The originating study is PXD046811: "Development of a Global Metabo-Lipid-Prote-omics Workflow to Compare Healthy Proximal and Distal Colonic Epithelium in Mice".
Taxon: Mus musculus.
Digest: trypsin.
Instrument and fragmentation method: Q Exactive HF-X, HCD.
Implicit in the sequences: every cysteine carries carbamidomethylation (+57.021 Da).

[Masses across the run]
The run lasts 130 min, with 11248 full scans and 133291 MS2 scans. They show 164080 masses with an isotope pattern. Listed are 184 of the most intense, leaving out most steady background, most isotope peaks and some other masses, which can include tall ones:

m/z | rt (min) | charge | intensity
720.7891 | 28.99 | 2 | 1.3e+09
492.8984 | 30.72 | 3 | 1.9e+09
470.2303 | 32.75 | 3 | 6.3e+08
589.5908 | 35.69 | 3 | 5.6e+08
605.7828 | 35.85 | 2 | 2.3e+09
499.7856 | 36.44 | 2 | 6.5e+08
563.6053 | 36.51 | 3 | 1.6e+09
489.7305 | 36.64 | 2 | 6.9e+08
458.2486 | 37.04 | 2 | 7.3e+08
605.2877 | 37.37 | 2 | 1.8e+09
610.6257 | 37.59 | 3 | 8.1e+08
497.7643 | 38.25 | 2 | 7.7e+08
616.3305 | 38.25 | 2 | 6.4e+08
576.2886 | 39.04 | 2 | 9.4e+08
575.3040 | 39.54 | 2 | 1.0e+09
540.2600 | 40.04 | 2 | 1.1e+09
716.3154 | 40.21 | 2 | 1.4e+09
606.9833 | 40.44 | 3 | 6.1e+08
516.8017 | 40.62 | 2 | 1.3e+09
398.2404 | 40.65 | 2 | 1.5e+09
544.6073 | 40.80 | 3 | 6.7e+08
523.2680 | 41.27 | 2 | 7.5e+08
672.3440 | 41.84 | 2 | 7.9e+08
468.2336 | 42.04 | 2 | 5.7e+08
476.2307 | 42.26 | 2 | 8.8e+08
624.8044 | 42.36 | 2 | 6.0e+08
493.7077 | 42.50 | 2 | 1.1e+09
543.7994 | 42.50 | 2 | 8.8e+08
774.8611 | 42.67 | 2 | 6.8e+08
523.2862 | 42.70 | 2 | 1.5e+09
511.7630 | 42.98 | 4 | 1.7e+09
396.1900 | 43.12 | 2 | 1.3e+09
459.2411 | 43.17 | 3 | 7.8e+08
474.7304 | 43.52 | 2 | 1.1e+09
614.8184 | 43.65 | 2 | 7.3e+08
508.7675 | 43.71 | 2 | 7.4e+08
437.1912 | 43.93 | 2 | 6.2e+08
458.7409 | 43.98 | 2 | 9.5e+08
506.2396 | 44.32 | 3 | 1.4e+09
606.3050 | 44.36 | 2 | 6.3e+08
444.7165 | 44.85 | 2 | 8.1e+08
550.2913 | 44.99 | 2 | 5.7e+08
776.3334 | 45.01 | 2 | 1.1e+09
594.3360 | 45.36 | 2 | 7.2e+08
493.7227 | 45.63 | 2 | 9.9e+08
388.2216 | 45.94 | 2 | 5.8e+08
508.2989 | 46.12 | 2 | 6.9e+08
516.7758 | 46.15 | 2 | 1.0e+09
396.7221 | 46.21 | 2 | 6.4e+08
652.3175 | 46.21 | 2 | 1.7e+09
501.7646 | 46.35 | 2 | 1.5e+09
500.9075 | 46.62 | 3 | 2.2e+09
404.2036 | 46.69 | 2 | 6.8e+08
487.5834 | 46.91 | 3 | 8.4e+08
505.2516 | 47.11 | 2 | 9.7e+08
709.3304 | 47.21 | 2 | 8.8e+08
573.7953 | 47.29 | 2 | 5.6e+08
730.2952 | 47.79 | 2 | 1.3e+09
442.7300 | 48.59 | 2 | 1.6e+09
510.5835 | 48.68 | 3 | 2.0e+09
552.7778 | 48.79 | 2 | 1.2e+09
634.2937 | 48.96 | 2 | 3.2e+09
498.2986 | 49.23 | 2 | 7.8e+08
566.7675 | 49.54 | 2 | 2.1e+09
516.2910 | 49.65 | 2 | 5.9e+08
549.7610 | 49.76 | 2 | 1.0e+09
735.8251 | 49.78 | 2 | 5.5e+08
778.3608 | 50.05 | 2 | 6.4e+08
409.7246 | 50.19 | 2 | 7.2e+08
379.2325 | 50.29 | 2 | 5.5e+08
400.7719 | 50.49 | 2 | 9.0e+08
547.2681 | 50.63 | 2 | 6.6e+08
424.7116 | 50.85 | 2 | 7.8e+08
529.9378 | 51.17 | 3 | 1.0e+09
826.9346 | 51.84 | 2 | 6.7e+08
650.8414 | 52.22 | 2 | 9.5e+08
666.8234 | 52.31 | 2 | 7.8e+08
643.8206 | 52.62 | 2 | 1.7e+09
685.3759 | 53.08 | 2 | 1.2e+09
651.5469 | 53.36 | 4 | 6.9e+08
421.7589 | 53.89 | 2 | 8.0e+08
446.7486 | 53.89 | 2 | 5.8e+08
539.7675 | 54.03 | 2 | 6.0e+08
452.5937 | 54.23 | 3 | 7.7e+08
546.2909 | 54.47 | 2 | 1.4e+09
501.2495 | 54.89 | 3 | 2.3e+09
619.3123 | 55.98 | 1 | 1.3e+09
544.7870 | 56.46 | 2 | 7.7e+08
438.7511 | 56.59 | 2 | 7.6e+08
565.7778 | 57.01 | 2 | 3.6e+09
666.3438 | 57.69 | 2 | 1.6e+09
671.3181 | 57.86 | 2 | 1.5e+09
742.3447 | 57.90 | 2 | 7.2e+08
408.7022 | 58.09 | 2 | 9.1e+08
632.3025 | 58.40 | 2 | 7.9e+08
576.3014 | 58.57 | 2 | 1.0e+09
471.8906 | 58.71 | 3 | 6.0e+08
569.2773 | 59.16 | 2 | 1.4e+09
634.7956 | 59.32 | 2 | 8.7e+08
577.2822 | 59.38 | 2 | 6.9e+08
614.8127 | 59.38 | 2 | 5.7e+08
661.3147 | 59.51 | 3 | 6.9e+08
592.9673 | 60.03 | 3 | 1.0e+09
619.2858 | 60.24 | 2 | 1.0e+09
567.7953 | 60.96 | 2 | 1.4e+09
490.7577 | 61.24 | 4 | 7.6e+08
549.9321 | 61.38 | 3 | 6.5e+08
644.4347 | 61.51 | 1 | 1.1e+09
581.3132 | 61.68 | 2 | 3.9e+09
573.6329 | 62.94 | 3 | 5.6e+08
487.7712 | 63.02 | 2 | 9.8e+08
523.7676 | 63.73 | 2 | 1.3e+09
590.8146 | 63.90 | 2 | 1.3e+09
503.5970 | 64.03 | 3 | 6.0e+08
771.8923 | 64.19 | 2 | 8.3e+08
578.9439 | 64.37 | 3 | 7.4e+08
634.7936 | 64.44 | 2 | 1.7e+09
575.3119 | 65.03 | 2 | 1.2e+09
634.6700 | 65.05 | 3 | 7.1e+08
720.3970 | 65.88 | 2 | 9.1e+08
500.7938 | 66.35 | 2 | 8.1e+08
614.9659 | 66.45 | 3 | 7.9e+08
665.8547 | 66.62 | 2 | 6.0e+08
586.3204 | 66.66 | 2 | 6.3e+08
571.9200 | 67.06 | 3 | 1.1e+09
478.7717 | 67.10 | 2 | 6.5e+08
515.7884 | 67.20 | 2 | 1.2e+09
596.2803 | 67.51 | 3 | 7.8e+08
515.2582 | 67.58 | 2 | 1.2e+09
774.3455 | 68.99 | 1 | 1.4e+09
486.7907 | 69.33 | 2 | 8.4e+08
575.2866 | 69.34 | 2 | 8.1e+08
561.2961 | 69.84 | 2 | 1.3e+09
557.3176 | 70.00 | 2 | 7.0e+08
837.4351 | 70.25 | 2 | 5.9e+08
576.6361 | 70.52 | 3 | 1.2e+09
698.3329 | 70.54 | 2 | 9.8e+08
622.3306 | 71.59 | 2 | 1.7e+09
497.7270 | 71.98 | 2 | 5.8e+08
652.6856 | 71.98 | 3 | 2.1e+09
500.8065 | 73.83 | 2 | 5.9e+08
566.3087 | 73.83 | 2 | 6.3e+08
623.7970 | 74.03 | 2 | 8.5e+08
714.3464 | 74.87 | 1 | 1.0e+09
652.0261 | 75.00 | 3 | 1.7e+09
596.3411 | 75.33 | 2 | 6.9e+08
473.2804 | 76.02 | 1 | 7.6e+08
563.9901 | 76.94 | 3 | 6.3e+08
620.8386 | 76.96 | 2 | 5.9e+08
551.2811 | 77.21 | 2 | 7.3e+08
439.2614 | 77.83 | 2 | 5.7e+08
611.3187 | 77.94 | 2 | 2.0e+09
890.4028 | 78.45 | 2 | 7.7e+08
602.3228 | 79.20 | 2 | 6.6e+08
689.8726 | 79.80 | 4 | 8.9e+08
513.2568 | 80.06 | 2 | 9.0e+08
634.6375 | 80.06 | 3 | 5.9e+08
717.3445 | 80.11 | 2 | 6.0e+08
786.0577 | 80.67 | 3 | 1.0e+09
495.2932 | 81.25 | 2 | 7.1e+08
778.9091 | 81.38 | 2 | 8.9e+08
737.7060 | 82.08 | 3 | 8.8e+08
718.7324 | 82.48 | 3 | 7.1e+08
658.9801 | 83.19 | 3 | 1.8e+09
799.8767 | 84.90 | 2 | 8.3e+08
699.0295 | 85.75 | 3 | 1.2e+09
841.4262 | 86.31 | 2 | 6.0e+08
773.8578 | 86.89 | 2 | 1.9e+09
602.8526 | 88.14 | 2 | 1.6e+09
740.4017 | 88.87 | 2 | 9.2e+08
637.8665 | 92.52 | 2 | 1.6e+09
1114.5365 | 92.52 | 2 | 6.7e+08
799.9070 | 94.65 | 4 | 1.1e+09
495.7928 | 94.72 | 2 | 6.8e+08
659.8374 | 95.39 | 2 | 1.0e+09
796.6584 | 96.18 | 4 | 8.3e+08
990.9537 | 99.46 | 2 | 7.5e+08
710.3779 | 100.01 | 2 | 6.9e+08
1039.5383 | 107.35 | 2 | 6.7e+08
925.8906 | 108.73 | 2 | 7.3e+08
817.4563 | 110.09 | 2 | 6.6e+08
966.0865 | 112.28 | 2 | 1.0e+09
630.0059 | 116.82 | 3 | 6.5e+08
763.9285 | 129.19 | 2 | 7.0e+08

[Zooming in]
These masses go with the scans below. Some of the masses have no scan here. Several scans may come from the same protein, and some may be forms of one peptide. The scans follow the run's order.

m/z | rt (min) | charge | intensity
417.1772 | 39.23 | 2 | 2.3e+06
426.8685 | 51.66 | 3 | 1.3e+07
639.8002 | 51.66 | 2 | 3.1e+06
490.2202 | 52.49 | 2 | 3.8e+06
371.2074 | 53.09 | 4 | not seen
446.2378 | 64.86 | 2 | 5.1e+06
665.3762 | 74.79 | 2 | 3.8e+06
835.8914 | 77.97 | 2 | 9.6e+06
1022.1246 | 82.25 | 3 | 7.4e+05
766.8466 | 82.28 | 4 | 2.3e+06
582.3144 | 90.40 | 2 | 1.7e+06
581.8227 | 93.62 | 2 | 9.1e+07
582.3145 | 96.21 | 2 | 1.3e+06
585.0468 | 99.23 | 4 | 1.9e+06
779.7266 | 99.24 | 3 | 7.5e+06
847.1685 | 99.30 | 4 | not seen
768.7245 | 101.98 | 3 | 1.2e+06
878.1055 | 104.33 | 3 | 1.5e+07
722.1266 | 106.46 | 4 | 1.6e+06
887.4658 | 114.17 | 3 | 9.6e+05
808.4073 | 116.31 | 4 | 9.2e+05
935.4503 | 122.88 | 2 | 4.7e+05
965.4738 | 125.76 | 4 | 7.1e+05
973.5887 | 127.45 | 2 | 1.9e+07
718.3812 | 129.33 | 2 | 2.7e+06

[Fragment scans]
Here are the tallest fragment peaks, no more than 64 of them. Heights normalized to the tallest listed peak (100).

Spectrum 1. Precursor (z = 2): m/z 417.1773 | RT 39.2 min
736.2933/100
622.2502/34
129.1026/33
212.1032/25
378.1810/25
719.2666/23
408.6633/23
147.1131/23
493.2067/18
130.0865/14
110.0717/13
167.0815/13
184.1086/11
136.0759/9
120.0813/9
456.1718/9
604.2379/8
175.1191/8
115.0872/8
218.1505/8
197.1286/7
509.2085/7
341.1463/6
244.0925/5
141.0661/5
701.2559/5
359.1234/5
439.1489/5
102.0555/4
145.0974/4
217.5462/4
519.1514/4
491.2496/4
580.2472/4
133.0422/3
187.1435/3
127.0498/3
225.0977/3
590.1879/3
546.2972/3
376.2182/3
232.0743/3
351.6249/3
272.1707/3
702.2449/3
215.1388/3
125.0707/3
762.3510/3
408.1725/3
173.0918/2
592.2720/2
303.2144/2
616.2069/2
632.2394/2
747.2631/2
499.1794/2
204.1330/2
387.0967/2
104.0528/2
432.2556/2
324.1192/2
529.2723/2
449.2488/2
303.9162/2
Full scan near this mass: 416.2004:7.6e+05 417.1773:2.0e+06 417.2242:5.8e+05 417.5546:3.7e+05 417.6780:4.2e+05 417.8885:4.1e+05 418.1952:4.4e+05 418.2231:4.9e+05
Proposed peptide: PNEDCAK 0.99
From: Kallikrein-1 (Klk1, P15947) (or a close relative)
Fragment annotation: {"immonium E": 102.0555, "y1-H2O": 129.1026, "y1-NH3": 130.0865, "immonium C(cam)": 133.0422, "y1": 147.1131, "a2": 184.1086, "b2": 212.1032, "y2": 218.1505, "internal CA": 232.0743, "internal NE": 244.0925, "b3-NH3": 324.1192, "b3": 341.1463, "y3": 378.1810, "prec-H2O 2+": 408.1725, "prec-NH3 2+": 408.6633, "b4-NH3": 439.1489, "b4": 456.1718, "y4": 493.2067, "internal NEDC": 519.1514, "y5-H2O": 604.2379, "b5": 616.2069, "y5": 622.2502, "y6-NH3": 719.2666, "y6": 736.2933}

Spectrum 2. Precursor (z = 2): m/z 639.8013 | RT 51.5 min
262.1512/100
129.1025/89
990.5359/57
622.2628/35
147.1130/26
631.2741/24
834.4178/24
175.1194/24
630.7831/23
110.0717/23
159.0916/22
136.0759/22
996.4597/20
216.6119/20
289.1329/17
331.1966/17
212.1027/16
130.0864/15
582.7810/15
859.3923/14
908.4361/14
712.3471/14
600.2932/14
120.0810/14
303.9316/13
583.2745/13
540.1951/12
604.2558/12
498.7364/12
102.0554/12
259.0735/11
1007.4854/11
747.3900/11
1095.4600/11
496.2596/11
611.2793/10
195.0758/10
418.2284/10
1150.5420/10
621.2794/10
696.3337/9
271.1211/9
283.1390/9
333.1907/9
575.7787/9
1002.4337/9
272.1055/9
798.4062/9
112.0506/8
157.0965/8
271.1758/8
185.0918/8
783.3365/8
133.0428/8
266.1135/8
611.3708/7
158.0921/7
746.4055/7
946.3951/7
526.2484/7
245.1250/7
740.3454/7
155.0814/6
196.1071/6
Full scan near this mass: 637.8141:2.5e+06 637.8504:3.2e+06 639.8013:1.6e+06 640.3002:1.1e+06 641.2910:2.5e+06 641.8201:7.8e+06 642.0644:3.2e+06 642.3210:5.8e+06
Proposed peptide: NPAHYAEYWK 0.99
From: Enoyl-CoA delta isomerase 1, mitochondrial (Eci1, P42125)
Fragment annotation: {"immonium E": 102.0554, "immonium H": 110.0717, "y1-H2O": 129.1025, "y1-NH3": 130.0864, "immonium Y": 136.0759, "y1": 147.1130, "immonium W": 159.0916, "b2-NH3": 195.0758, "b2": 212.1027, "b3-NH3": 266.1135, "b3": 283.1390, "y2": 333.1907, "y3": 496.2596, "y7 2+": 498.7364, "y9 2+": 582.7810, "prec-H2O 2+": 630.7831, "prec-NH3 2+": 631.2741, "y5": 696.3337, "b7": 783.3365, "y6": 859.3923, "b8": 946.3951, "y7": 996.4597}

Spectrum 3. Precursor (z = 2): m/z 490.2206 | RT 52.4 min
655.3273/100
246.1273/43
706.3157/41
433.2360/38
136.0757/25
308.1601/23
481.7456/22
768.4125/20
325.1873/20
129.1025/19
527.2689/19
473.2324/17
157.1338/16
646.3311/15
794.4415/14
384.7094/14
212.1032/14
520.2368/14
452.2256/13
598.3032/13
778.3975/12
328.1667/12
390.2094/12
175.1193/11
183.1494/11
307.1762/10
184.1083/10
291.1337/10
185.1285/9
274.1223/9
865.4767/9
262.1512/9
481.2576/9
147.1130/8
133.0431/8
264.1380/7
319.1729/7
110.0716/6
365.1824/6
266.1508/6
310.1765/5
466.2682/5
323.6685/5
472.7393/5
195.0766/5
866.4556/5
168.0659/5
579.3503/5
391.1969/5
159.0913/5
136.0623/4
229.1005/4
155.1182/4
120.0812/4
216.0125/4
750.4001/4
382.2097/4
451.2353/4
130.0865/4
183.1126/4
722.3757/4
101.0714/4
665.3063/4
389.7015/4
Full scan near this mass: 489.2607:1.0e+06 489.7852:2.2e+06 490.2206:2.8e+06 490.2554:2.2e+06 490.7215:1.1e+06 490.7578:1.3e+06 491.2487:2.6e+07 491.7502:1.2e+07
Proposed peptide: CLWEESR 0.99
From: Signal transducer and activator of transcription 3 (Stat3, P42227)
Fragment annotation: {"a1": 133.0431, "immonium W": 159.0913, "y1": 175.1193, "a2": 246.1273, "y2": 262.1512, "b2": 274.1223, "y3": 391.1969, "y4": 520.2368, "y5": 706.3157}

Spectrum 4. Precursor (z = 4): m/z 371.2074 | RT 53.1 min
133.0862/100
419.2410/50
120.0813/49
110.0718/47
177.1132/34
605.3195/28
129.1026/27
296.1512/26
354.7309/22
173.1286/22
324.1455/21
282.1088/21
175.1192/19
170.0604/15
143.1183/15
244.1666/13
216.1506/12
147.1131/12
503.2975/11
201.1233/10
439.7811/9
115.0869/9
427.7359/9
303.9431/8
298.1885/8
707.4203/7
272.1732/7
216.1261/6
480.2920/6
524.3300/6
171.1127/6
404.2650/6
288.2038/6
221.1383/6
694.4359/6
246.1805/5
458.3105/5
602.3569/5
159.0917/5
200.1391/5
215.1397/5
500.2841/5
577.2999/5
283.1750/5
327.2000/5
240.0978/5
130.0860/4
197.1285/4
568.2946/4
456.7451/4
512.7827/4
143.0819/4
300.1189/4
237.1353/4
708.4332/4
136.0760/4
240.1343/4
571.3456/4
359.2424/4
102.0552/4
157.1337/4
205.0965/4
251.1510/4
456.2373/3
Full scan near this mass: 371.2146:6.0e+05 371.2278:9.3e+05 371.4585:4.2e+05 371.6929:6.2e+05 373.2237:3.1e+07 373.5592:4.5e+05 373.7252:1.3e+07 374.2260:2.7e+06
Proposed peptide: SIKELGDHVTNLR 0.99
From: Ferritin heavy chain (Fth1, P09528)
Fragment annotation: {"immonium E": 102.0552, "immonium H": 110.0718, "a2": 173.1286, "y1": 175.1192, "b2": 201.1233, "y2": 288.2038, "y7 2+": 427.7359, "y8 2+": 456.2373, "y4": 503.2975, "y9 2+": 512.7827, "y10-H2O 2+": 568.2946, "b5": 571.3456, "y10 2+": 577.2999, "y5": 602.3569}

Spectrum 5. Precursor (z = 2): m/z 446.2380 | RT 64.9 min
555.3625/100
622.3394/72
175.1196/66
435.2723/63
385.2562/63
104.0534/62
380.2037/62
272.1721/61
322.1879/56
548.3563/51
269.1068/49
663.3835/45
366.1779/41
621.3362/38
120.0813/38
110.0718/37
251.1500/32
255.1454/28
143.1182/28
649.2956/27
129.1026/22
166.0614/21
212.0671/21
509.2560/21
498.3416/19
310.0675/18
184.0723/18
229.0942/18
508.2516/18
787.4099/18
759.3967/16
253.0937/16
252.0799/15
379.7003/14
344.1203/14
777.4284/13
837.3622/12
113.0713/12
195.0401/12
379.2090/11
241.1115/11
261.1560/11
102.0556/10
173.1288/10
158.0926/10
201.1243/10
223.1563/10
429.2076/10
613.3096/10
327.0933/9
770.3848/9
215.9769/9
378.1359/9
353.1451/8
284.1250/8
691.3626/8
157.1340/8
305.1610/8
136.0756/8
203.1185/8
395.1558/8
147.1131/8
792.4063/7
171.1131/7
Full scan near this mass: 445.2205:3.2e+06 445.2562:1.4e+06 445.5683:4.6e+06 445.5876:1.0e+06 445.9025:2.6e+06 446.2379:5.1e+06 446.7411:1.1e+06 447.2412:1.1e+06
Proposed peptide: NNDLLFR 0.99
From: Unconventional myosin-Ic (Myo1c, Q9WTI7) (or a close relative)
Fragment annotation: {"immonium F": 120.0813, "y1-NH3": 158.0926, "y1": 175.1196, "b2-NH3": 212.0671, "b2": 229.0942, "y2-NH3": 305.1610, "y2": 322.1879, "b3-NH3": 327.0933, "b3": 344.1203, "y3": 435.2723, "y4": 548.3563, "y5": 663.3835, "y6": 777.4284}

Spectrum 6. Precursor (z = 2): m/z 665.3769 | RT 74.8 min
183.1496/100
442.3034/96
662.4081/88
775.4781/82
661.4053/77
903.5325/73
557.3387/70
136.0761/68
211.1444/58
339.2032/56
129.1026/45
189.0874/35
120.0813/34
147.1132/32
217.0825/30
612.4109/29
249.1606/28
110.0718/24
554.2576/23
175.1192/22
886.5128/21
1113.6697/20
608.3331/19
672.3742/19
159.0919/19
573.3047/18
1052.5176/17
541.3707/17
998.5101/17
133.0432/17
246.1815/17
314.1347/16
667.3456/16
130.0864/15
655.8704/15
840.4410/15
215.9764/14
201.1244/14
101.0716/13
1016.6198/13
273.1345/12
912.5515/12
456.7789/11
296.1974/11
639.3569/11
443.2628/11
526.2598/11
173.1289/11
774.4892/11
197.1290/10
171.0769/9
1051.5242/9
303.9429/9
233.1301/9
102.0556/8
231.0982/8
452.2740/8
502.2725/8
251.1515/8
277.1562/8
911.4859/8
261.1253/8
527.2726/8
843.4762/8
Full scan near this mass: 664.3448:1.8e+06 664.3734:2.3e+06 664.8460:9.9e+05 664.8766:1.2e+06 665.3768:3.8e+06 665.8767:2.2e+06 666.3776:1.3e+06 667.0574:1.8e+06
Proposed peptide: SEPIQYAVPVVK 0.99
From: Unconventional myosin-Ic (Myo1c, Q9WTI7)
Fragment annotation: {"immonium Q": 101.0716, "immonium E": 102.0556, "y1-H2O": 129.1026, "y1-NH3": 130.0864, "immonium Y": 136.0761, "y1": 147.1132, "a2": 189.0874, "b2": 217.0825, "y2": 246.1815, "internal VPV": 296.1974, "b3": 314.1347, "internal PIQ": 339.2032, "y4": 442.3034, "y8 2+": 452.2740, "y5": 541.3707, "y10 2+": 557.3387, "internal PIQYA": 573.3047, "y6": 612.4109, "internal PIQYAV": 672.3742, "y7": 775.4781, "y8-NH3": 886.5128, "y8": 903.5325, "y9": 1016.6198, "y10": 1113.6697}

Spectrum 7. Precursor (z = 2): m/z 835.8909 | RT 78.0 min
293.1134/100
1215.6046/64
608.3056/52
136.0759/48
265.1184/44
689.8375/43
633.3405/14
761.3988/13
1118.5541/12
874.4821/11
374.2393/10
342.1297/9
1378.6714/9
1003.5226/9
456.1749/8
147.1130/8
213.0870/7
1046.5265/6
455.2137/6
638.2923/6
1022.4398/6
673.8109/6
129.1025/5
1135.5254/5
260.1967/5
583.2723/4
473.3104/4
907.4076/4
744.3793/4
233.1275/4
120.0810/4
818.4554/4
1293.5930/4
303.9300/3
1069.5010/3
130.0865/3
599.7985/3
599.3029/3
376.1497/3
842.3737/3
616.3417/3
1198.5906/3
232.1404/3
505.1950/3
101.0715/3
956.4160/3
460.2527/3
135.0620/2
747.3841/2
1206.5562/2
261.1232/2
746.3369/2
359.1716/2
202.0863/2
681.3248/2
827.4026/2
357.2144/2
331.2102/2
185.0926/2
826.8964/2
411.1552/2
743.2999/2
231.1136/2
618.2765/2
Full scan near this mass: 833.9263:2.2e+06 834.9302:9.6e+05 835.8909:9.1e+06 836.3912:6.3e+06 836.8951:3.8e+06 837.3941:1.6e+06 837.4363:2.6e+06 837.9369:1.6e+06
Proposed peptide: YEYPDELQCVNLK 0.99
From: Kallikrein-1 (Klk1, P15947)
Fragment annotation: {"immonium Q": 101.0715, "y1-H2O": 129.1025, "y1-NH3": 130.0865, "immonium Y": 136.0759, "y1": 147.1130, "internal PD-CO": 185.0926, "internal PD": 213.0870, "internal YP-CO": 233.1275, "y2": 260.1967, "internal YP": 261.1232, "a2": 265.1184, "b2": 293.1134, "internal PDE": 342.1297, "y3-NH3": 357.2144, "y3": 374.2393, "internal YPD": 376.1497, "internal PDEL": 455.2137, "b3": 456.1749, "y4": 473.3104, "internal EYPD": 505.1950, "internal PDELQ": 583.2723, "y10-H2O 2+": 599.3029, "y10-NH3 2+": 599.7985, "y10 2+": 608.3056, "y5": 633.3405, "y11-NH3 2+": 681.3248, "y11 2+": 689.8375, "internal PDELQC": 743.2999, "y6-NH3": 744.3793, "y6": 761.3988, "y7": 874.4821, "y8": 1003.5226, "y9": 1118.5541, "y10": 1215.6046, "y11": 1378.6714}

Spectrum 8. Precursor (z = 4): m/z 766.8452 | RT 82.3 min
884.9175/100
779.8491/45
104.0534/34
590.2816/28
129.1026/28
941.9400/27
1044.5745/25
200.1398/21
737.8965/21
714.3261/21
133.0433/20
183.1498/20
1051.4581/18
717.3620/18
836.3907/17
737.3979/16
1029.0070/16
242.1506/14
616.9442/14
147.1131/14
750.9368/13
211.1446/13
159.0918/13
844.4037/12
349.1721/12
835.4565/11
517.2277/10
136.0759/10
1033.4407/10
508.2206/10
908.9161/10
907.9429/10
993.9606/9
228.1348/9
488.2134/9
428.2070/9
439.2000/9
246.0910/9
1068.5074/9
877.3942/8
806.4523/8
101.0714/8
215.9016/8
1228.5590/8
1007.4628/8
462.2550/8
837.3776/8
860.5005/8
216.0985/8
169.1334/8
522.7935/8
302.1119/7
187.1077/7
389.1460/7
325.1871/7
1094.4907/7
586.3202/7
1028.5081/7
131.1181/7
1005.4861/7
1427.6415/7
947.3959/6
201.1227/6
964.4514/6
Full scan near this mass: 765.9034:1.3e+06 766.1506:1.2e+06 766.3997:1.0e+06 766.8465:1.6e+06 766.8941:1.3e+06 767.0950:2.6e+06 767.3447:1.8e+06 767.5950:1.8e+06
Proposed peptide: NLKETMCSSMNPIMAQCFDKSELSDK 0.99
From: Unconventional myosin-Ic (Myo1c, Q9WTI7)
Fragment annotation: {"immonium Q": 101.0714, "immonium M": 104.0534, "y1-H2O": 129.1026, "immonium C(cam)": 133.0433, "y1": 147.1131, "internal PI-CO": 183.1498, "a2": 200.1398, "internal LS": 201.1227, "internal PI": 211.1446, "b2": 228.1348, "internal MN": 246.0910, "internal NPI": 325.1871, "y3": 349.1721, "b7 2+": 439.2000, "y4": 462.2550, "b9-H2O 2+": 517.2277, "b5": 586.3202, "y15 3+": 590.2816, "y12 2+": 714.3261, "b6": 717.3620, "y13 2+": 779.8491, "y14 2+": 836.3907, "b7": 877.3942, "y15 2+": 884.9175, "y16 2+": 941.9400, "b8-NH3": 947.3959, "y17 2+": 1007.4628, "b9-H2O": 1033.4407, "b9": 1051.4581, "y19 2+": 1094.4907, "y10": 1228.5590, "y12": 1427.6415}

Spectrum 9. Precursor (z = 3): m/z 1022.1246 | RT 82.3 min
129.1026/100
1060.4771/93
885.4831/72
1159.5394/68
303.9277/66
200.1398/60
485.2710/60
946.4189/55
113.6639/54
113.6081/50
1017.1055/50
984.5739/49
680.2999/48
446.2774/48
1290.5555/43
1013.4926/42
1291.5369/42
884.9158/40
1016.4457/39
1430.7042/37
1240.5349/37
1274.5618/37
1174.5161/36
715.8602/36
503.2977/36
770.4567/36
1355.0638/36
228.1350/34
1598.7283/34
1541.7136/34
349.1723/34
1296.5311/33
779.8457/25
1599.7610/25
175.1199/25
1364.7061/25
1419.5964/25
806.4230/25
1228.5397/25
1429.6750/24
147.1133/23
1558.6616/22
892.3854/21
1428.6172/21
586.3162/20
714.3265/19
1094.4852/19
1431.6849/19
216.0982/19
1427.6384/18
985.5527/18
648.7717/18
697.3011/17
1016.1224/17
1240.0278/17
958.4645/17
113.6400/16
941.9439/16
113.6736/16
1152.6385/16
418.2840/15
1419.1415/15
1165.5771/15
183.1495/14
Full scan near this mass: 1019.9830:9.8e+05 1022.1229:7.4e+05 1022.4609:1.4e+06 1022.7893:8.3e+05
The same neutral mass as scan 8, at another charge and at about the same time. The peaks in common include that scan's y3, y10, y12, y12 2+, y13 2+, y15 2+, y16 2+ and y19 2+.
Proposed peptide: NLKETMCSSMNPIMAQCFDKSELSDK 0.99
From: Unconventional myosin-Ic (Myo1c, Q9WTI7)
Fragment annotation: {"y1-H2O": 129.1026, "y1": 147.1133, "a2": 200.1398, "b2": 228.1350, "y3": 349.1723, "b4": 485.2710, "b5": 586.3162, "b11 2+": 648.7717, "b12 2+": 697.3011, "y12 2+": 714.3265, "y13 2+": 779.8457, "y7": 806.4230, "y15 2+": 884.9158, "y16 2+": 941.9439, "b8-H2O": 946.4189, "prec-H2O 3+": 1016.1224, "prec-NH3 3+": 1016.4457, "y19 2+": 1094.4852, "y20 2+": 1174.5161, "y10": 1228.5397, "y21 2+": 1240.0278, "y21 2+ isotope": 1240.5349, "y22 2+": 1290.5555, "b11": 1296.5311, "y23 2+": 1355.0638, "y24 2+": 1419.1415, "y12": 1427.6384, "y13": 1558.6616}

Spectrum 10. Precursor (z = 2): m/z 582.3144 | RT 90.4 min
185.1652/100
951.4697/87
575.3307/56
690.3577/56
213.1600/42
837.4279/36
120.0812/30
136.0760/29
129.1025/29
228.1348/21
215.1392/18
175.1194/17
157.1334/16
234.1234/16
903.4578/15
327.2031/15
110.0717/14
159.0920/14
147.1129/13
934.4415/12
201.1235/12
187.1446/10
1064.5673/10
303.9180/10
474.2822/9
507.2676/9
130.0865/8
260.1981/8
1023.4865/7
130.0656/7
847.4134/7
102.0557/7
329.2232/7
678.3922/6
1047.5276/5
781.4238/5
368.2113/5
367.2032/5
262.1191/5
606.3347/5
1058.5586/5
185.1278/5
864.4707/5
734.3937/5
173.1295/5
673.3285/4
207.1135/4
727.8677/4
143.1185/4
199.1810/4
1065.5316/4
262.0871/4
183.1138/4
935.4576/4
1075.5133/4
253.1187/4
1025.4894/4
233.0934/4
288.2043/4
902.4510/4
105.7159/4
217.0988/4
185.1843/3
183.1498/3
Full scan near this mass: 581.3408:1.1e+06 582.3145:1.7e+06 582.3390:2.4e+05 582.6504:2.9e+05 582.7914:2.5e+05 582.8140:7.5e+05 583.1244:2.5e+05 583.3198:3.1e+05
Proposed peptide: VLNFN(+0.98)TWIR 0.99
From: Kallikrein-1 (Klk1, P15947)
Fragment annotation: {"immonium F": 120.0812, "immonium W": 159.0920, "y1": 175.1194, "a2": 185.1652, "b2": 213.1600, "internal LN": 228.1348, "internal NF-CO": 234.1234, "internal NF": 262.1191, "y2": 288.2043, "b3": 327.2031, "y3": 474.2822, "y4": 575.3307, "y6": 837.4279, "y7-NH3": 934.4415, "y7": 951.4697, "y8-NH3": 1047.5276}

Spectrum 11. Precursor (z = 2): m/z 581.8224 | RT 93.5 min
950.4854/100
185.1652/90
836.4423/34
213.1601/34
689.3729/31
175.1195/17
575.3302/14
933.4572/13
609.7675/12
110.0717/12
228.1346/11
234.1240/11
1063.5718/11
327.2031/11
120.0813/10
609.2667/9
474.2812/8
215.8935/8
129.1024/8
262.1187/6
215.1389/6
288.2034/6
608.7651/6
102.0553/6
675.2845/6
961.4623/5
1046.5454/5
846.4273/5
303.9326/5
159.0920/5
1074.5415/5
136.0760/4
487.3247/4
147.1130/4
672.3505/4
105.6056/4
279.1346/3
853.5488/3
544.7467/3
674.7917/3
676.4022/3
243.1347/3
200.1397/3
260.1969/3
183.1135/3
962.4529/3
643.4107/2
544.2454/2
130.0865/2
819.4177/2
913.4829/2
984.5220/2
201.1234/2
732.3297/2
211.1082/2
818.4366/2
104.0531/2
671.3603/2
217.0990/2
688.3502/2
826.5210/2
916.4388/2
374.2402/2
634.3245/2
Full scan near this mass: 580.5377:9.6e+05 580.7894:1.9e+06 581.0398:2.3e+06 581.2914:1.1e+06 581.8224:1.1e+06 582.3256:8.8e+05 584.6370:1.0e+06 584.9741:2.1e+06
Against scan 10, this peptide measures about 0.98 Da lighter. Recurring here: that scan's b2, b3, y1, y2, y3 and y4. Shifted by that mass: that scan's y6 to 836.4423, y7 to 950.4854.
Proposed peptide: VLNFNTWIR 0.99
From: Kallikrein-1 (Klk1, P15947)
Fragment annotation: {"immonium F": 120.0813, "immonium W": 159.0920, "y1": 175.1195, "a2": 185.1652, "internal LN-CO": 200.1397, "b2": 213.1601, "internal LN": 228.1346, "internal NF-CO": 234.1240, "internal NF": 262.1187, "y2": 288.2034, "b3": 327.2031, "y3": 474.2812, "y4": 575.3302, "y5-NH3": 672.3505, "y6-H2O": 818.4366, "y6-NH3": 819.4177, "y6": 836.4423, "y7-NH3": 933.4572, "y7": 950.4854, "y8-NH3": 1046.5454, "y8": 1063.5718}

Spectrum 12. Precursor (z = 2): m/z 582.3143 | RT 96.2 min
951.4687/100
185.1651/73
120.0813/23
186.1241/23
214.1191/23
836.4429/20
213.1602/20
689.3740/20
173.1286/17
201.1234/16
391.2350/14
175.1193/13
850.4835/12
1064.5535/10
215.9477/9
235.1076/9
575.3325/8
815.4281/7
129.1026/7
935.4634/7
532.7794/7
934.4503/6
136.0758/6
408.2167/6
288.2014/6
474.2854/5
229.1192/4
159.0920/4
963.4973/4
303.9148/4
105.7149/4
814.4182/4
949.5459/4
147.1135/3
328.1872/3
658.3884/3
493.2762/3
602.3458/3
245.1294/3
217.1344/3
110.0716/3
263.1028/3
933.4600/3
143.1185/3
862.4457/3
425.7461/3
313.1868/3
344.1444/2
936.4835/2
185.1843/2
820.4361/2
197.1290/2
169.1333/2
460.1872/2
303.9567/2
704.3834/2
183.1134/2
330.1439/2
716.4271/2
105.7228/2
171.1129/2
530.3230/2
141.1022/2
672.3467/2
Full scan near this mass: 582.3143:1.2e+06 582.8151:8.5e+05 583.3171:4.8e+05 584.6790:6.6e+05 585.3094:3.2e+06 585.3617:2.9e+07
Same precursor as scan 10, but 6 min later. A modification may sit on another residue here, which would move the fragments between the two sites. The peaks in common include scan 10's b2, y1, y2, y3, y4 and y7.
Proposed peptide: VLN(+0.98)FNTWIR 0.99
From: Kallikrein-1 (Klk1, P15947)
Fragment annotation: {"immonium F": 120.0813, "immonium W": 159.0920, "y1": 175.1193, "a2": 185.1651, "internal LN(+0.98)-CO": 201.1234, "b2": 213.1602, "internal LN(+0.98)": 229.1192, "internal N(+0.98)F-CO": 235.1076, "internal N(+0.98)F": 263.1028, "y2": 288.2014, "b3": 328.1872, "y3": 474.2854, "y8 2+": 532.7794, "y4": 575.3325, "y5": 689.3740, "y6": 836.4429, "y7-H2O": 933.4600, "y7-NH3": 934.4503, "y7": 951.4687, "y8": 1064.5535}

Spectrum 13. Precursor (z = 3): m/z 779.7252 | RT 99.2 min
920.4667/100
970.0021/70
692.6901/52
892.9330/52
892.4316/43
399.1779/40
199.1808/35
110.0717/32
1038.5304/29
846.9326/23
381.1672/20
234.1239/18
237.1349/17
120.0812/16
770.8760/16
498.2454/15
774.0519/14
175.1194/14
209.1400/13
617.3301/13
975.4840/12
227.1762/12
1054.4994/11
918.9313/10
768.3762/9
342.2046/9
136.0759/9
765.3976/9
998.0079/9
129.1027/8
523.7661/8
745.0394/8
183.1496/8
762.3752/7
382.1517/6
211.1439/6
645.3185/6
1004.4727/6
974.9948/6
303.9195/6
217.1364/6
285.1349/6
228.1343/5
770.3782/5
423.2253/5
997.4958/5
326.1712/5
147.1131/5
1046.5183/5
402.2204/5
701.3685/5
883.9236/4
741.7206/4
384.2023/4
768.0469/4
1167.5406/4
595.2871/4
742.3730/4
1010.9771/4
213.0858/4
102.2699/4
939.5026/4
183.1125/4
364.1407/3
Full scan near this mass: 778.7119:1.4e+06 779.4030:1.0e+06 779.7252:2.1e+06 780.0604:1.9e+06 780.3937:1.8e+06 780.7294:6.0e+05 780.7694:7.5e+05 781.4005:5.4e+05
Proposed peptide: NFHVFYQLLEGGEEETLRR 0.99
From: Unconventional myosin-Ic (Myo1c, Q9WTI7)
Fragment annotation: {"immonium H": 110.0717, "immonium F": 120.0812, "immonium Y": 136.0759, "y1": 175.1194, "internal LL-CO": 199.1808, "internal HV-CO": 209.1400, "internal LL": 227.1762, "a2": 234.1239, "internal HV": 237.1349, "internal FH": 285.1349, "b3-H2O": 381.1672, "b3-NH3": 382.1517, "internal FHV": 384.2023, "b3": 399.1779, "y6 2+": 402.2204, "b4": 498.2454, "y9 2+": 523.7661, "b5": 645.3185, "y17 3+": 692.6901, "y12 2+": 701.3685, "y13 2+": 765.3976, "prec-NH3 3+": 774.0519, "y14 2+": 846.9326, "y15 2+": 920.4667, "y16 2+": 970.0021, "y17 2+": 1038.5304, "y9": 1046.5183}

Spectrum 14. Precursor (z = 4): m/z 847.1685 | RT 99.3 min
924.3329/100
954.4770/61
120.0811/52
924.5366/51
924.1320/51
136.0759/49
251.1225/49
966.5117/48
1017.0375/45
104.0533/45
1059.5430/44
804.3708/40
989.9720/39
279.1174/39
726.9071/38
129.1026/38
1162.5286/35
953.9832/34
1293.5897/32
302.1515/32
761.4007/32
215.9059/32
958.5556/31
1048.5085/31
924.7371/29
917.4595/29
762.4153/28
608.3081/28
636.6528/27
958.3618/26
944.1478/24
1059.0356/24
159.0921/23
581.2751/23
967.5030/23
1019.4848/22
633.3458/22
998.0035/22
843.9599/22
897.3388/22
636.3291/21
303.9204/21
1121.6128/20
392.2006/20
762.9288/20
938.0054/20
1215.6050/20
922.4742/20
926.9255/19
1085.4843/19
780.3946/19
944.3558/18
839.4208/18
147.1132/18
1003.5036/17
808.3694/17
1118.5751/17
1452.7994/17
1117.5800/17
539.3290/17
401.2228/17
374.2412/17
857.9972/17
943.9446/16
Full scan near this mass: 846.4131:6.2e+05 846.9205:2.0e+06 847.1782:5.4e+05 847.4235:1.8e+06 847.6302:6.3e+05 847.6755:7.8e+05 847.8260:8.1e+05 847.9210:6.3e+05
Against scan 7, the neutral mass is about 1714.88 Da heavier. The peaks in common include scan 7's y1, y3, y5, y6, y10 and y10 2+.
Proposed peptide: LGSTCLASGWGSITPVKYEYPDELQCVNLK 0.60 or other 0.40
From: Kallikrein-1 (Klk1, P15947), if the peptide is right
Fragment annotation: {"y1-H2O": 129.1026, "immonium Y": 136.0759, "y1": 147.1132, "immonium W": 159.0921, "y3": 374.2412, "y10 2+": 608.3081, "y5": 633.3458, "y6": 761.4007, "y16 2+": 998.0035, "y10": 1215.6050}

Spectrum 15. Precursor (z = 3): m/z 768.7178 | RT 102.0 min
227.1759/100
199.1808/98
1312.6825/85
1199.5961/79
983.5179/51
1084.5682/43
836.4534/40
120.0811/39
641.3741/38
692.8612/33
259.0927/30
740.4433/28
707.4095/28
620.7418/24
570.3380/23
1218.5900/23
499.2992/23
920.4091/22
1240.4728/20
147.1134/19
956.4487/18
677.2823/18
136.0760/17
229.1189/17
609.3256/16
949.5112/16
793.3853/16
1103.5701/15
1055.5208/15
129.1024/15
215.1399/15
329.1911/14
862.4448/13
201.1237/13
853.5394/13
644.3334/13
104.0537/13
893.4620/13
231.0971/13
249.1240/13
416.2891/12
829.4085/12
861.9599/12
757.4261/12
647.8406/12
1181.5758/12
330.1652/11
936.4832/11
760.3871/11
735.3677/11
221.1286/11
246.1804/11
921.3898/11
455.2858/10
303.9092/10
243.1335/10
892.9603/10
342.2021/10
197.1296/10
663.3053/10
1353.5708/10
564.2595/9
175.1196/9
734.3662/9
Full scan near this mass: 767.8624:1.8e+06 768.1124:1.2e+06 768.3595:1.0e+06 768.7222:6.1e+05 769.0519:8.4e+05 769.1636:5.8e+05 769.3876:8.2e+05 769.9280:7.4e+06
Proposed peptide: MRIPDFCPPSPEQIDQFVK 0.90
From: Dual specificity protein phosphatase 23 (Dusp23, Q6NT99)
Fragment annotation: {"immonium M": 104.0537, "immonium F": 120.0811, "y1-H2O": 129.1024, "y1": 147.1134, "y3 2+": 197.1296, "b3 2+": 201.1237, "y2": 246.1804, "y11 2+": 644.3334, "y12 2+": 692.8612, "b6": 760.3871, "b7": 920.4091, "b16 2+": 956.4487, "y9": 1103.5701}

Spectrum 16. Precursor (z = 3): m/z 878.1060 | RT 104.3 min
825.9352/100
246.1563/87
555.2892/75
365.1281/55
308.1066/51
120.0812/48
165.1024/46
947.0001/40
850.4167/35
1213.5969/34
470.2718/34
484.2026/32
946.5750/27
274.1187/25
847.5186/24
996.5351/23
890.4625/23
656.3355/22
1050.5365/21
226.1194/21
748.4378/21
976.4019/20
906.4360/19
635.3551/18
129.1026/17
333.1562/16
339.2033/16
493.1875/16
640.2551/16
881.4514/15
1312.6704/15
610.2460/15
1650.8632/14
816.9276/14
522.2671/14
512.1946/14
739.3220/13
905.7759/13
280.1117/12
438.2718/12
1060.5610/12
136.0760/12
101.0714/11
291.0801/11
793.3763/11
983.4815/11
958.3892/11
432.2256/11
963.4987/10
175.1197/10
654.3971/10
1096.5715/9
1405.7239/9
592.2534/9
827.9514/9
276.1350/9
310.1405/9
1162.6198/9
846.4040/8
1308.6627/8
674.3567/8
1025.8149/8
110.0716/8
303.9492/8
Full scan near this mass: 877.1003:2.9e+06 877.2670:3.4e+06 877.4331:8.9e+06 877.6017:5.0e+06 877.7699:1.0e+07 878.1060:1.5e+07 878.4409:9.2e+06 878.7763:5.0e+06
Proposed peptide: unidentified

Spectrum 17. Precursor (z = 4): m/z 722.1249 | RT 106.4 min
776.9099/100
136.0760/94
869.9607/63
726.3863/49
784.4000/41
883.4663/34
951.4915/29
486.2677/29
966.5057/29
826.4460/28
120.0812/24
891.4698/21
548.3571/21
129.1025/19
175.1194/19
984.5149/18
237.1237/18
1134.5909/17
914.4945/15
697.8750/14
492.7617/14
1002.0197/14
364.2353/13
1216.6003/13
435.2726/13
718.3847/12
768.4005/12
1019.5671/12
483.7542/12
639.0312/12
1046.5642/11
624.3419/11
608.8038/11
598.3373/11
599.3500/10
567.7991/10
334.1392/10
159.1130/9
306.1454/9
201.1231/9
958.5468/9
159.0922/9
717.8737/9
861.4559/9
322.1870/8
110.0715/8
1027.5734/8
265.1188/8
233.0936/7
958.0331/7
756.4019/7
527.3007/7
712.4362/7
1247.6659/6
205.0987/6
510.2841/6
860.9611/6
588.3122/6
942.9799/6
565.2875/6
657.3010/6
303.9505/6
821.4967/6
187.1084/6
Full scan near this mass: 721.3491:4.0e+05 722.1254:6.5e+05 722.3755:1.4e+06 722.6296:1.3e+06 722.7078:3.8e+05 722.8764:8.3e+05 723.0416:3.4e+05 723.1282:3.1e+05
Compared with scan 5, this peptide measures about 1994.01 Da heavier. Recurring here: that scan's y1, y2, y3 and y4.
Proposed peptide: LLHYAGEVTYSVTGFLDKNNDLLFR 0.99
From: Unconventional myosin-Ic (Myo1c, Q9WTI7)
Fragment annotation: {"immonium H": 110.0715, "immonium F": 120.0812, "immonium Y": 136.0760, "internal SV-CO": 159.1130, "y1": 175.1194, "internal SV": 187.1084, "internal VT": 201.1231, "internal GF": 205.0987, "internal TY-CO": 237.1237, "internal TY": 265.1188, "internal TGF": 306.1454, "y2": 322.1870, "b3": 364.2353, "y3": 435.2726, "b9-H2O 2+": 483.7542, "b9 2+": 492.7617, "y8 2+": 510.2841, "b4": 527.3007, "y4": 548.3571, "b10-H2O 2+": 565.2875, "y9 2+": 567.7991, "b5": 598.3373, "b11-H2O 2+": 608.8038, "y10 2+": 624.3419, "y11 2+": 697.8750, "b13 2+": 717.8737, "y12 2+": 726.3863, "a7": 756.4019, "y13-NH3 2+": 768.4005, "y13 2+": 776.9099, "b7": 784.4000, "y14 2+": 826.4460, "y15-H2O 2+": 860.9611, "y15-NH3 2+": 861.4559, "y15 2+": 869.9607, "b8": 883.4663, "y7": 891.4698, "y16-NH3 2+": 942.9799, "y16 2+": 951.4915, "b9-H2O": 966.5057, "b9": 984.5149, "y17 2+": 1002.0197, "y8": 1019.5671, "y9": 1134.5909, "b11-H2O": 1216.6003, "y10": 1247.6659}

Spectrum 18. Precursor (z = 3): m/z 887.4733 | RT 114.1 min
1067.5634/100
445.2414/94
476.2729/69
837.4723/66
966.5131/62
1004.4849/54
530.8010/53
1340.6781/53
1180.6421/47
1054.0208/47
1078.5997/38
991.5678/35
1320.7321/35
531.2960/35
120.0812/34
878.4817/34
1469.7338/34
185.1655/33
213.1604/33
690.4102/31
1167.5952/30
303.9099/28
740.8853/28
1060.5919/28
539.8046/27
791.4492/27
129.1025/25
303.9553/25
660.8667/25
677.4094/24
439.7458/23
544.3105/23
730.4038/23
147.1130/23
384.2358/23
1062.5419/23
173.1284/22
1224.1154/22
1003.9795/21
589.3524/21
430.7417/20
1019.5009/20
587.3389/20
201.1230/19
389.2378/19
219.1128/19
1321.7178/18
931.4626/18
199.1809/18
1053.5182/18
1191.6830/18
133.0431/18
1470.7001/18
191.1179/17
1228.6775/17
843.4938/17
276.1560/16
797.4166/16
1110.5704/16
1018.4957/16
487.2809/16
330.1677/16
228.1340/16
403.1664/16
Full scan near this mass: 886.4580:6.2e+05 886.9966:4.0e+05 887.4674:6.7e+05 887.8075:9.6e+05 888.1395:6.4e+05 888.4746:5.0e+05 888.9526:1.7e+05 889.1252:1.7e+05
Proposed peptide: LRNPPVNSLSLECLTEFTISLEK 0.99
From: Enoyl-CoA delta isomerase 1, mitochondrial (Eci1, P42125)
Fragment annotation: {"immonium F": 120.0812, "y1-H2O": 129.1025, "immonium C(cam)": 133.0431, "y1": 147.1130, "internal SL-CO": 173.1284, "internal SL": 201.1230, "y2": 276.1560, "internal SLE": 330.1677, "b3": 384.2358, "y3": 389.2378, "internal LEC": 403.1664, "b8-H2O 2+": 430.7417, "b8 2+": 439.7458, "y4": 476.2729, "b9-H2O 2+": 487.2809, "b10-H2O 2+": 530.8010, "b10-NH3 2+": 531.2960, "b10 2+": 539.8046, "b11-H2O 2+": 587.3389, "y5": 589.3524, "b12 2+": 660.8667, "b6": 677.4094, "y6": 690.4102, "b13 2+": 740.8853, "b7": 791.4492, "y7": 837.4723, "b8": 878.4817, "y8": 966.5131, "b9": 991.5678, "b10-H2O": 1060.5919, "y9": 1067.5634, "b10": 1078.5997, "y10": 1180.6421, "b11": 1191.6830, "b12": 1320.7321, "y11": 1340.6781}

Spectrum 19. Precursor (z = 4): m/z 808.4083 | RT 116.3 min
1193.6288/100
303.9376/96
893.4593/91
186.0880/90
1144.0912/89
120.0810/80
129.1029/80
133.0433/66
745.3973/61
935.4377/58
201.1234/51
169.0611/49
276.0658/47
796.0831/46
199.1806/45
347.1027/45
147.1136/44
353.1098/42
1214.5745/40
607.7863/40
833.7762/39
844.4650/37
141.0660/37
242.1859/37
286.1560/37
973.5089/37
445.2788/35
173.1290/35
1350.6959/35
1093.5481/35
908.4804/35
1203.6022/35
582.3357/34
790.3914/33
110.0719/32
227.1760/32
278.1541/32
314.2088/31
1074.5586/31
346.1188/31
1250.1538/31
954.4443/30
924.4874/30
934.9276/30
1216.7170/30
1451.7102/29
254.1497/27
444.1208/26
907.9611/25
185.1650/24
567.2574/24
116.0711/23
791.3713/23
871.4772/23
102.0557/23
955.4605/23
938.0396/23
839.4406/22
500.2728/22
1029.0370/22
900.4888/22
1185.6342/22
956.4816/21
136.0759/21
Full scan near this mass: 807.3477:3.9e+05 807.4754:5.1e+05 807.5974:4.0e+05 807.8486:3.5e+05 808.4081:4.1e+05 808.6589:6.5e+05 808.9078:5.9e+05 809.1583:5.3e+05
Proposed peptide: ANCDASLIVTEELHLITFETEVYHQGLK 0.99
From: Signal transducer and activator of transcription 3 (Stat3, P42227)
Fragment annotation: {"immonium E": 102.0557, "immonium H": 110.0719, "immonium F": 120.0810, "y1-H2O": 129.1029, "immonium C(cam)": 133.0433, "immonium Y": 136.0759, "y1": 147.1136, "b2-NH3": 169.0611, "internal SL-CO": 173.1290, "b2": 186.0880, "internal LI-CO": 199.1806, "internal SL": 201.1234, "internal LI": 227.1760, "y2-H2O": 242.1859, "internal CD": 276.0658, "internal SLI": 314.2088, "b3": 346.1188, "internal CDA": 347.1027, "b4-NH3": 444.1208, "y4": 445.2788, "y5": 582.3357, "y6": 745.3973, "y20 3+": 796.0831, "y21 3+": 833.7762, "y14 2+": 839.4406, "y7": 844.4650, "y22 3+": 871.4772, "y23 3+": 900.4888, "y15 2+": 907.9611, "y8-NH3": 956.4816, "y8": 973.5089, "y17 2+": 1029.0370, "y9": 1074.5586, "y18 2+": 1093.5481, "y19 2+": 1144.0912, "y20 2+": 1193.6288, "y10": 1203.6022, "y21 2+": 1250.1538, "y12": 1451.7102}

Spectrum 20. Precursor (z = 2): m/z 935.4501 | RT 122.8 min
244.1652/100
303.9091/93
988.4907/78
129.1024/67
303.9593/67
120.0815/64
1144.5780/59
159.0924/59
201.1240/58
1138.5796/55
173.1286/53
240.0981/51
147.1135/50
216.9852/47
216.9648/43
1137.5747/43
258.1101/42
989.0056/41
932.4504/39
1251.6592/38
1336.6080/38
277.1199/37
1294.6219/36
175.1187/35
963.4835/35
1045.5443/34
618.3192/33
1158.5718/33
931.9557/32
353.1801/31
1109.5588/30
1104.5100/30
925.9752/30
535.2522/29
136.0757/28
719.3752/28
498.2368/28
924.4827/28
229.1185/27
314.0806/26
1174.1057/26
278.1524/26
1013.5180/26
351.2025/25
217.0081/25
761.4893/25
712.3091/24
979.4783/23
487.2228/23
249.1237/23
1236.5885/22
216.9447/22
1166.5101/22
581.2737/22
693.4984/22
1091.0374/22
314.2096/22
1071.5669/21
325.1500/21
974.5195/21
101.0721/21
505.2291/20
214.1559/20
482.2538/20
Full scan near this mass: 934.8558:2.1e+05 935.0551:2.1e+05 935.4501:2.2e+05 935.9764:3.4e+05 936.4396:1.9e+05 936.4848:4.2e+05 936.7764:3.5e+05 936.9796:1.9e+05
Proposed peptide: (-17.03)-QQLNNMSFAEIIMGYK 0.99
From: Signal transducer and activator of transcription 3 (Stat3, P42227)
Fragment annotation: {"immonium Q": 101.0721, "immonium F": 120.0815, "y1-H2O": 129.1024, "immonium Y": 136.0757, "y1": 147.1135, "b2": 240.0981, "b3": 353.1801, "y4": 498.2368, "b5": 581.2737, "b6": 712.3091, "y8": 924.4827, "y9": 1071.5669, "y10": 1158.5718}

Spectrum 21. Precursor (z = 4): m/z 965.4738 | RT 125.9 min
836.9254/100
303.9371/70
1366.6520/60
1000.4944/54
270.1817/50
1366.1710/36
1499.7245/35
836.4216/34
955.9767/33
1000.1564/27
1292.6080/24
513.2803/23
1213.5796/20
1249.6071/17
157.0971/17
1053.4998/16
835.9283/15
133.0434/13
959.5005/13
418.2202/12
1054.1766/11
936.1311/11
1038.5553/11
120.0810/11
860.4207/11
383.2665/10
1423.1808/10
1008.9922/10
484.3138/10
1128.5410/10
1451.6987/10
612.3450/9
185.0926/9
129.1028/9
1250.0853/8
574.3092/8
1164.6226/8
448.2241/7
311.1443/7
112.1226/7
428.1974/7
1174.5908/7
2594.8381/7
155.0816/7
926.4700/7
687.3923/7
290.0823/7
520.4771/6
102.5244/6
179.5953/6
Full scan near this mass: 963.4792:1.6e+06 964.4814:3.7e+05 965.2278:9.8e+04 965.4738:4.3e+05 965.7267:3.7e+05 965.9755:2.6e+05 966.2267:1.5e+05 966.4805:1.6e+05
Proposed peptide: GVILTSECPGIFSAGLDLLEMYGRNPAHYAEYWK via the M+1 peak 0.90
From: Enoyl-CoA delta isomerase 1, mitochondrial (Eci1, P42125)
Fragment annotation: {"immonium F": 120.0810, "a2": 129.1028, "immonium C(cam)": 133.0434, "b2": 157.0971, "b3": 270.1817, "b4": 383.2665, "internal CPGI": 428.1974, "b5": 484.3138, "b8": 860.4207, "y26 3+": 1000.1564, "b28 3+": 1000.4944, "y27 3+": 1053.4998, "y18 2+": 1128.5410, "y20 2+": 1213.5796, "y22 2+": 1292.6080, "y23 2+": 1366.1710, "b27-NH3 2+": 1423.1808, "y26 2+": 1499.7245}

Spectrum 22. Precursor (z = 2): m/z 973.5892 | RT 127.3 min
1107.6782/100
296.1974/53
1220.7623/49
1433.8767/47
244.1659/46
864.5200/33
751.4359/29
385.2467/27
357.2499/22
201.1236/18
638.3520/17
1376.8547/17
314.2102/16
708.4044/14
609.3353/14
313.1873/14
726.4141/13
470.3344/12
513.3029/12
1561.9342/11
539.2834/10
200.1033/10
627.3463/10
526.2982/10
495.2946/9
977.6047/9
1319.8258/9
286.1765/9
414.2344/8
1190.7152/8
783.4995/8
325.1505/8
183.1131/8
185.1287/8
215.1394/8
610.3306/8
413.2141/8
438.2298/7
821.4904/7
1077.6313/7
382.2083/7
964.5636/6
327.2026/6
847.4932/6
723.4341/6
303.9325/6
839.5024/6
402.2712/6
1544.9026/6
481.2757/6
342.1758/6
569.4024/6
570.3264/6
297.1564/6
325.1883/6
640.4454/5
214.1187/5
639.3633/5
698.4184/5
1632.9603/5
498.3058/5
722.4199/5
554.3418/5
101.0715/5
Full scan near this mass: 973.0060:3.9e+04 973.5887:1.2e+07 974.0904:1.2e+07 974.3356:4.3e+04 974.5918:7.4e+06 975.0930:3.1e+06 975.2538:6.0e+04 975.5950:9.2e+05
Proposed peptide: GIEDVIIKTLISAHPVIK 0.60 or other 0.40
From: Tubulin polyglutamylase TTLL6 (Ttll6, A4Q9E8), if the peptide is right
Fragment annotation: {"y7": 751.4359, "y8-NH3": 847.4932, "y8": 864.5200, "prec-H2O 2+": 964.5636, "y9": 977.6047, "y12": 1319.8258}

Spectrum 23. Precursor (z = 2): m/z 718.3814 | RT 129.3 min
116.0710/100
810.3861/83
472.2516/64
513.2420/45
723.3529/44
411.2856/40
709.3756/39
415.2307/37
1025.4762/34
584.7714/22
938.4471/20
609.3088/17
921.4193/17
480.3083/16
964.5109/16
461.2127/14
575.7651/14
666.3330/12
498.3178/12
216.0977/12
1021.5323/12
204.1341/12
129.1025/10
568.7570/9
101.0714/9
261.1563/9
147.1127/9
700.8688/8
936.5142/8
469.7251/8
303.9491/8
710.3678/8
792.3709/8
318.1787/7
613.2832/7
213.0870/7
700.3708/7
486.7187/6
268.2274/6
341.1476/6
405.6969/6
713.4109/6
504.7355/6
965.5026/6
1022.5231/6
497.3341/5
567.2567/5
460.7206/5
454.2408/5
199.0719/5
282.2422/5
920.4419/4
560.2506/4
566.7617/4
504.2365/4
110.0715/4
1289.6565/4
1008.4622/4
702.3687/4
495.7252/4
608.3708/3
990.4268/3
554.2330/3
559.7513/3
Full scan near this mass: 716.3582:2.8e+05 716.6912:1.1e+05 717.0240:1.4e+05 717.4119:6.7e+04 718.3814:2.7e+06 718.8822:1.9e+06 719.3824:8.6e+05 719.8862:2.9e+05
Proposed peptide: ARTPGPAPLCPGGGK 0.90
From: Nectin-3 (Nectin3, Q9JLB9)
Fragment annotation: {"y1-H2O": 129.1025, "y1": 147.1127, "y2": 204.1341, "y3": 261.1563, "y4": 318.1787, "y5": 415.2307, "prec-H2O 2+": 709.3756, "b10": 1021.5323, "b14": 1289.6565}

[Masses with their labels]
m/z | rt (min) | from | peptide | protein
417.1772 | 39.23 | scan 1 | PNEDCAK | Klk1 (or a close relative)
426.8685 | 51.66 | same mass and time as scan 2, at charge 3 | NPAHYAEYWK | Eci1
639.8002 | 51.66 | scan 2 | NPAHYAEYWK | Eci1
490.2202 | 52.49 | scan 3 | CLWEESR | Stat3
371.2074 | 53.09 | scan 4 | SIKELGDHVTNLR | Fth1
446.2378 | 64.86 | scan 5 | NNDLLFR | Myo1c (or a close relative)
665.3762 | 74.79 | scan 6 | SEPIQYAVPVVK | Myo1c
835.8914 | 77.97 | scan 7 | YEYPDELQCVNLK | Klk1
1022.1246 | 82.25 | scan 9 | NLKETMCSSMNPIMAQCFDKSELSDK | Myo1c
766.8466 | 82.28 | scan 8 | NLKETMCSSMNPIMAQCFDKSELSDK | Myo1c
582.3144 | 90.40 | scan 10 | VLNFN(+0.98)TWIR | Klk1
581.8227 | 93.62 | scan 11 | VLNFNTWIR | Klk1
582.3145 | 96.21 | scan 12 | VLN(+0.98)FNTWIR | Klk1
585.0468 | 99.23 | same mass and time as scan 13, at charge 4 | NFHVFYQLLEGGEEETLRR | Myo1c
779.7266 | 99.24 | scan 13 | NFHVFYQLLEGGEEETLRR | Myo1c
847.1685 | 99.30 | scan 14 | LGSTCLASGWGSITPVKYEYPDELQCVNLK (uncertain) | Klk1, if the peptide is right
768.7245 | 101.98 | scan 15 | MRIPDFCPPSPEQIDQFVK | Dusp23
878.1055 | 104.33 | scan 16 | not assigned | -
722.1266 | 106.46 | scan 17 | LLHYAGEVTYSVTGFLDKNNDLLFR | Myo1c
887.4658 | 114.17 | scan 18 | LRNPPVNSLSLECLTEFTISLEK | Eci1
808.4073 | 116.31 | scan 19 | ANCDASLIVTEELHLITFETEVYHQGLK | Stat3
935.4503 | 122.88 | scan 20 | (-17.03)-QQLNNMSFAEIIMGYK | Stat3
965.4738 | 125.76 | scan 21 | GVILTSECPGIFSAGLDLLEMYGRNPAHYAEYWK via the M+1 peak | Eci1
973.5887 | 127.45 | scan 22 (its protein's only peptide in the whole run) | GIEDVIIKTLISAHPVIK (uncertain) | Ttll6, if the peptide is right (rests on one peptide)
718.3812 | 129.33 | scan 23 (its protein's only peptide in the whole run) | ARTPGPAPLCPGGGK | Nectin3 (rests on one peptide)

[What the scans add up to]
- Scans 1, 7, 10, 11 and 12: 3 peptides of Kallikrein-1 (Klk1, P15947). These scans cover residues 165-177, 180-186 and 246-254 of its 261 residues. 1 of the peptides could also come from a close relative. Scan 14 may belong here too.
- Scans 2, 18 and 21: 3 peptides of Enoyl-CoA delta isomerase 1, mitochondrial (Eci1, P42125). These scans cover residues 49-71 and 80-113 of its 289 residues.
- Scans 3, 19 and 20: 3 peptides of Signal transducer and activator of transcription 3 (Stat3, P42227). These scans cover residues 108-114, 424-451 and 643-658 of its 770 residues.
- Scans 5, 6, 8, 9, 13 and 17: 5 peptides of Unconventional myosin-Ic (Myo1c, Q9WTI7). These scans cover residues 236-254, 544-594 and 916-927 of its 1063 residues. 1 of the peptides could also come from a close relative.